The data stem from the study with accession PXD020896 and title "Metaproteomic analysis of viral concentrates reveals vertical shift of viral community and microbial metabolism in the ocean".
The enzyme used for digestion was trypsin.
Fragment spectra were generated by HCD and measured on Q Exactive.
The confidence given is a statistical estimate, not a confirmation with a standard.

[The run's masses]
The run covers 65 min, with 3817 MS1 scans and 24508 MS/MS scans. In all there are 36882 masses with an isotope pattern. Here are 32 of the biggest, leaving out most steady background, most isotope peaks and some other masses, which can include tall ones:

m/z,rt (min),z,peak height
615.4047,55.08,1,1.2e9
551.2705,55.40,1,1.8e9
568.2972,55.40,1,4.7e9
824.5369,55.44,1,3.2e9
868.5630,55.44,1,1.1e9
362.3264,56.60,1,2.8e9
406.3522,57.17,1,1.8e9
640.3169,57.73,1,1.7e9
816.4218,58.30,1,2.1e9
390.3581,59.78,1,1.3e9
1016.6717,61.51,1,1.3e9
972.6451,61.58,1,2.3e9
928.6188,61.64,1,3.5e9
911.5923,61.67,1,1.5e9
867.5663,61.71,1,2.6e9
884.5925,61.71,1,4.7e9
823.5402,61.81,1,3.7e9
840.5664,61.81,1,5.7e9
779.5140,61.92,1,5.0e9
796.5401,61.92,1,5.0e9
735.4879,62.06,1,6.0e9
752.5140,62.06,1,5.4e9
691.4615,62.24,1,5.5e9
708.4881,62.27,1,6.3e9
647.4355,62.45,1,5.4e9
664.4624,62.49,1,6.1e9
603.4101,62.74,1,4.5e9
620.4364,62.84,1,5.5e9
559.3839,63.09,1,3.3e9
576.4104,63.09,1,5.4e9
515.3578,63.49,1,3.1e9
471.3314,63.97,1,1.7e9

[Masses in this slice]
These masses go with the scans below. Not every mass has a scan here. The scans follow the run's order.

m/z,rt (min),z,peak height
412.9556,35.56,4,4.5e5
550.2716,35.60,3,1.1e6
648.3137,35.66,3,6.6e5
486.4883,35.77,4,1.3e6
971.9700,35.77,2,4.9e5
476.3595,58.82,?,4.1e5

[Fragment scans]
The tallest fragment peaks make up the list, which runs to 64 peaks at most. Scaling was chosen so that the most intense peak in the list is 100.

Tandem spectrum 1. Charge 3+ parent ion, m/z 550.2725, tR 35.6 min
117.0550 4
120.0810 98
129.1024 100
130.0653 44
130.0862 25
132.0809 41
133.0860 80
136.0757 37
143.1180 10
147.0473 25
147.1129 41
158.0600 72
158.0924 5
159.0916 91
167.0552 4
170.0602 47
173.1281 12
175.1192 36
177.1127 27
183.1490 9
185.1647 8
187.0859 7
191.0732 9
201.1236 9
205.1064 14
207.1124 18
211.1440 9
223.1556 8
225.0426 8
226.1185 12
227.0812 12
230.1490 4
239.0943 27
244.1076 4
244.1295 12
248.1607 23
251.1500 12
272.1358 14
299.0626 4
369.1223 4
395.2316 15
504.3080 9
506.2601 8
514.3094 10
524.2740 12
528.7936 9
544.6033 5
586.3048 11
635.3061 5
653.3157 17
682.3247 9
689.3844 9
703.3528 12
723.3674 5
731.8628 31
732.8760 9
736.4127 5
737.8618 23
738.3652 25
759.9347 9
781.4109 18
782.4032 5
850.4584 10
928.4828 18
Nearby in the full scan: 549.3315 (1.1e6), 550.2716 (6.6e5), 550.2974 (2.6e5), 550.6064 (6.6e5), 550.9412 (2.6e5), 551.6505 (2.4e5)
Peptide call: WGSFDKFKEEFTK [99%]
Fragment ions: 120.0810 (imm F), 129.1024 (y_1-H2O), 130.0862 (y_1-NH3), 147.1129 (y_1), 159.0916 (imm W), 230.1490 (y_2-H2O), 244.1076 (b_2), 248.1607 (y_2), 395.2316 (y_3), 506.2601 (y_4-H2O), 524.2740 (y_4), 528.7936 (y_8^2), 544.6033 (parent-NH3^3), 586.3048 (y_9^2), 635.3061 (y_5-H2O), 653.3157 (y_5), 703.3528 (y_11^2), 731.8628 (y_12^2), 781.4109 (y_6), 928.4828 (y_7)

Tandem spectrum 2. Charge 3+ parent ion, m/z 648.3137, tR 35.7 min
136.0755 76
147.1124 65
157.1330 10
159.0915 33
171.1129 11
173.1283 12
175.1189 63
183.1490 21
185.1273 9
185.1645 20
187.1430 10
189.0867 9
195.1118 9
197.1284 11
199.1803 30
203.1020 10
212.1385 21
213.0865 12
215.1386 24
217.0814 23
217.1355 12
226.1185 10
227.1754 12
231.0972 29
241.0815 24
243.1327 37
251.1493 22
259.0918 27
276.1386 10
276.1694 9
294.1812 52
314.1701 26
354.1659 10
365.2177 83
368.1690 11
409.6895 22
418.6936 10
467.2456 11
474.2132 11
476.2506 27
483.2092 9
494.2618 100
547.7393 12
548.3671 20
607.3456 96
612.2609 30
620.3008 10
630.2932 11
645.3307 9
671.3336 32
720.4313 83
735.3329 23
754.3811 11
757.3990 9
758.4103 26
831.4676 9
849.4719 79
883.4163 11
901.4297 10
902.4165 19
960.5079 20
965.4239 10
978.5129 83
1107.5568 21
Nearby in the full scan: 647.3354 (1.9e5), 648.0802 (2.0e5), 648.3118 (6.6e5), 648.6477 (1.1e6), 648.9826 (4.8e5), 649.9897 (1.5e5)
Peptide call: KM[+15.9949]KDTDTEEELIEAFK [99%]
Fragment ions: 147.1124 (y_1), 189.0867 (int DT-CO), 199.1803 (int LI-CO), 203.1020 (int TE-CO), 212.1385 (b_2-CH4SO), 213.0865 (int TE-H2O), 215.1386 (int EL-CO), 217.0814 (int DT), 227.1754 (int LI), 231.0972 (int TE), 241.0815 (int EE-H2O), 243.1327 (int EL), 259.0918 (int EE), 276.1386 (b_2), 276.1694 (y_2-H2O), 294.1812 (y_2), 314.1701 (int IEA), 365.2177 (y_3), 368.1690 (b_6^2), 409.6895 (b_7-H2O^2), 418.6936 (b_7^2), 474.2132 (b_8-H2O^2), 476.2506 (y_4-H2O), 483.2092 (b_8^2), 494.2618 (y_4), 547.7393 (b_9^2), 607.3456 (y_5), 612.2609 (b_10^2), 620.3008 (b_5), 671.3336 (b_6-CH4SO), 720.4313 (y_6), 735.3329 (b_6), 831.4676 (y_7-H2O), 849.4719 (y_7), 901.4297 (b_8-CH4SO), 960.5079 (y_8-H2O), 965.4239 (b_8), 978.5129 (y_8), 1107.5568 (y_9)

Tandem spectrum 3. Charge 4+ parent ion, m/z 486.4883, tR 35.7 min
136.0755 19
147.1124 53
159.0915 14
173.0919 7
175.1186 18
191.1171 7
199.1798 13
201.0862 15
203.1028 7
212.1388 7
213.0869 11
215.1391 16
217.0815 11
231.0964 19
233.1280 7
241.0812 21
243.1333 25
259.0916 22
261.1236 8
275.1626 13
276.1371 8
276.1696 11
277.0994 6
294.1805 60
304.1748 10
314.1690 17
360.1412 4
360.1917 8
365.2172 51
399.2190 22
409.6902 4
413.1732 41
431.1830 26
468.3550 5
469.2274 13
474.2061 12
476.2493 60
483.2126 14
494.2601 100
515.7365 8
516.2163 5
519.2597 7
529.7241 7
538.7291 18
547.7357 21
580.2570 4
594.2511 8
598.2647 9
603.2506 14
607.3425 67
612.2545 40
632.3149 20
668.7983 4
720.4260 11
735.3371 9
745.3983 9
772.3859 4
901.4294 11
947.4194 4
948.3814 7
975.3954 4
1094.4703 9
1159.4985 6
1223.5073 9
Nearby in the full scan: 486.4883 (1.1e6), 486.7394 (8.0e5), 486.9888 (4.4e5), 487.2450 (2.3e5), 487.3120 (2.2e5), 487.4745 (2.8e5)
Same neutral mass as scan 2, at another charge and at about the same time. Recurring here: that scan's b_9^2, b_10^2, y_1, y_2, y_3, y_4, y_5 and y_6.
Peptide call: KM[+15.9949]KDTDTEEELIEAFK [99%]
Fragment ions: 147.1124 (y_1), 173.0919 (int EA-CO), 201.0862 (int EA), 203.1028 (int TE-CO), 212.1388 (b_2-CH4SO), 213.0869 (int TE-H2O), 215.1391 (int EL-CO), 217.0815 (int DT), 231.0964 (int TE), 241.0812 (int EE-H2O), 243.1333 (int EL), 259.0916 (int EE), 276.1371 (b_2), 276.1696 (y_2-H2O), 294.1805 (y_2), 304.1748 (y_5^2), 314.1690 (int IEA), 360.1412 (int TEE), 365.2172 (y_3), 409.6902 (b_7-H2O^2), 474.2061 (b_8-H2O^2), 476.2493 (y_4-H2O), 483.2126 (b_8^2), 494.2601 (y_4), 519.2597 (b_4), 538.7291 (b_9-H2O^2), 547.7357 (b_9^2), 603.2506 (b_10-H2O^2), 607.3425 (y_5), 612.2545 (b_10^2), 668.7983 (b_11^2), 720.4260 (y_6), 735.3371 (b_6), 772.3859 (b_7-CH4SO), 901.4294 (b_8-CH4SO), 947.4194 (b_8-H2O), 1094.4703 (b_9), 1223.5073 (b_10)

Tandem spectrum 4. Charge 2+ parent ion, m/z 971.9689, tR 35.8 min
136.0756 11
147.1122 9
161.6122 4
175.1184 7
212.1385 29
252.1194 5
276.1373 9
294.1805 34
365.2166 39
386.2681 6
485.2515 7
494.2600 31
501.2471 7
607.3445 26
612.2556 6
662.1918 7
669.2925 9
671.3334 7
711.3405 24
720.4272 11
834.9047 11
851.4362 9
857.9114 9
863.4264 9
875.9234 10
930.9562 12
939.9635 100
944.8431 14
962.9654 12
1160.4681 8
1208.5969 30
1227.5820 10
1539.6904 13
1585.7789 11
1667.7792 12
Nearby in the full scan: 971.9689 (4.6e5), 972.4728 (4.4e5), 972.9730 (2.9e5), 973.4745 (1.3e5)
The same neutral mass as scan 3, in a different charge state and at about the same time. Recurring here: scan 3's b_2, b_10^2, y_1, y_2, y_3, y_4, y_5 and y_6.
Peptide call: KM[+15.9949]KDTDTEEELIEAFK [99%]
Fragment ions: 147.1122 (y_1), 212.1385 (b_2-CH4SO), 276.1373 (b_2), 294.1805 (y_2), 365.2166 (y_3), 494.2600 (y_4), 501.2471 (b_4-H2O), 607.3445 (y_5), 612.2556 (b_10^2), 671.3334 (b_6-CH4SO), 720.4272 (y_6), 939.9635 (parent-CH4SO^2), 962.9654 (parent-H2O^2), 1208.5969 (y_10), 1539.6904 (y_13), 1667.7792 (y_14)

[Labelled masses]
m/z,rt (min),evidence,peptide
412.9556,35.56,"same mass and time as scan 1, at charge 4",WGSFDKFKEEFTK
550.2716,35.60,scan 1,WGSFDKFKEEFTK
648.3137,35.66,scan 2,KM[+15.9949]KDTDTEEELIEAFK
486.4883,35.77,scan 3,KM[+15.9949]KDTDTEEELIEAFK
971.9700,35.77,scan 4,KM[+15.9949]KDTDTEEELIEAFK
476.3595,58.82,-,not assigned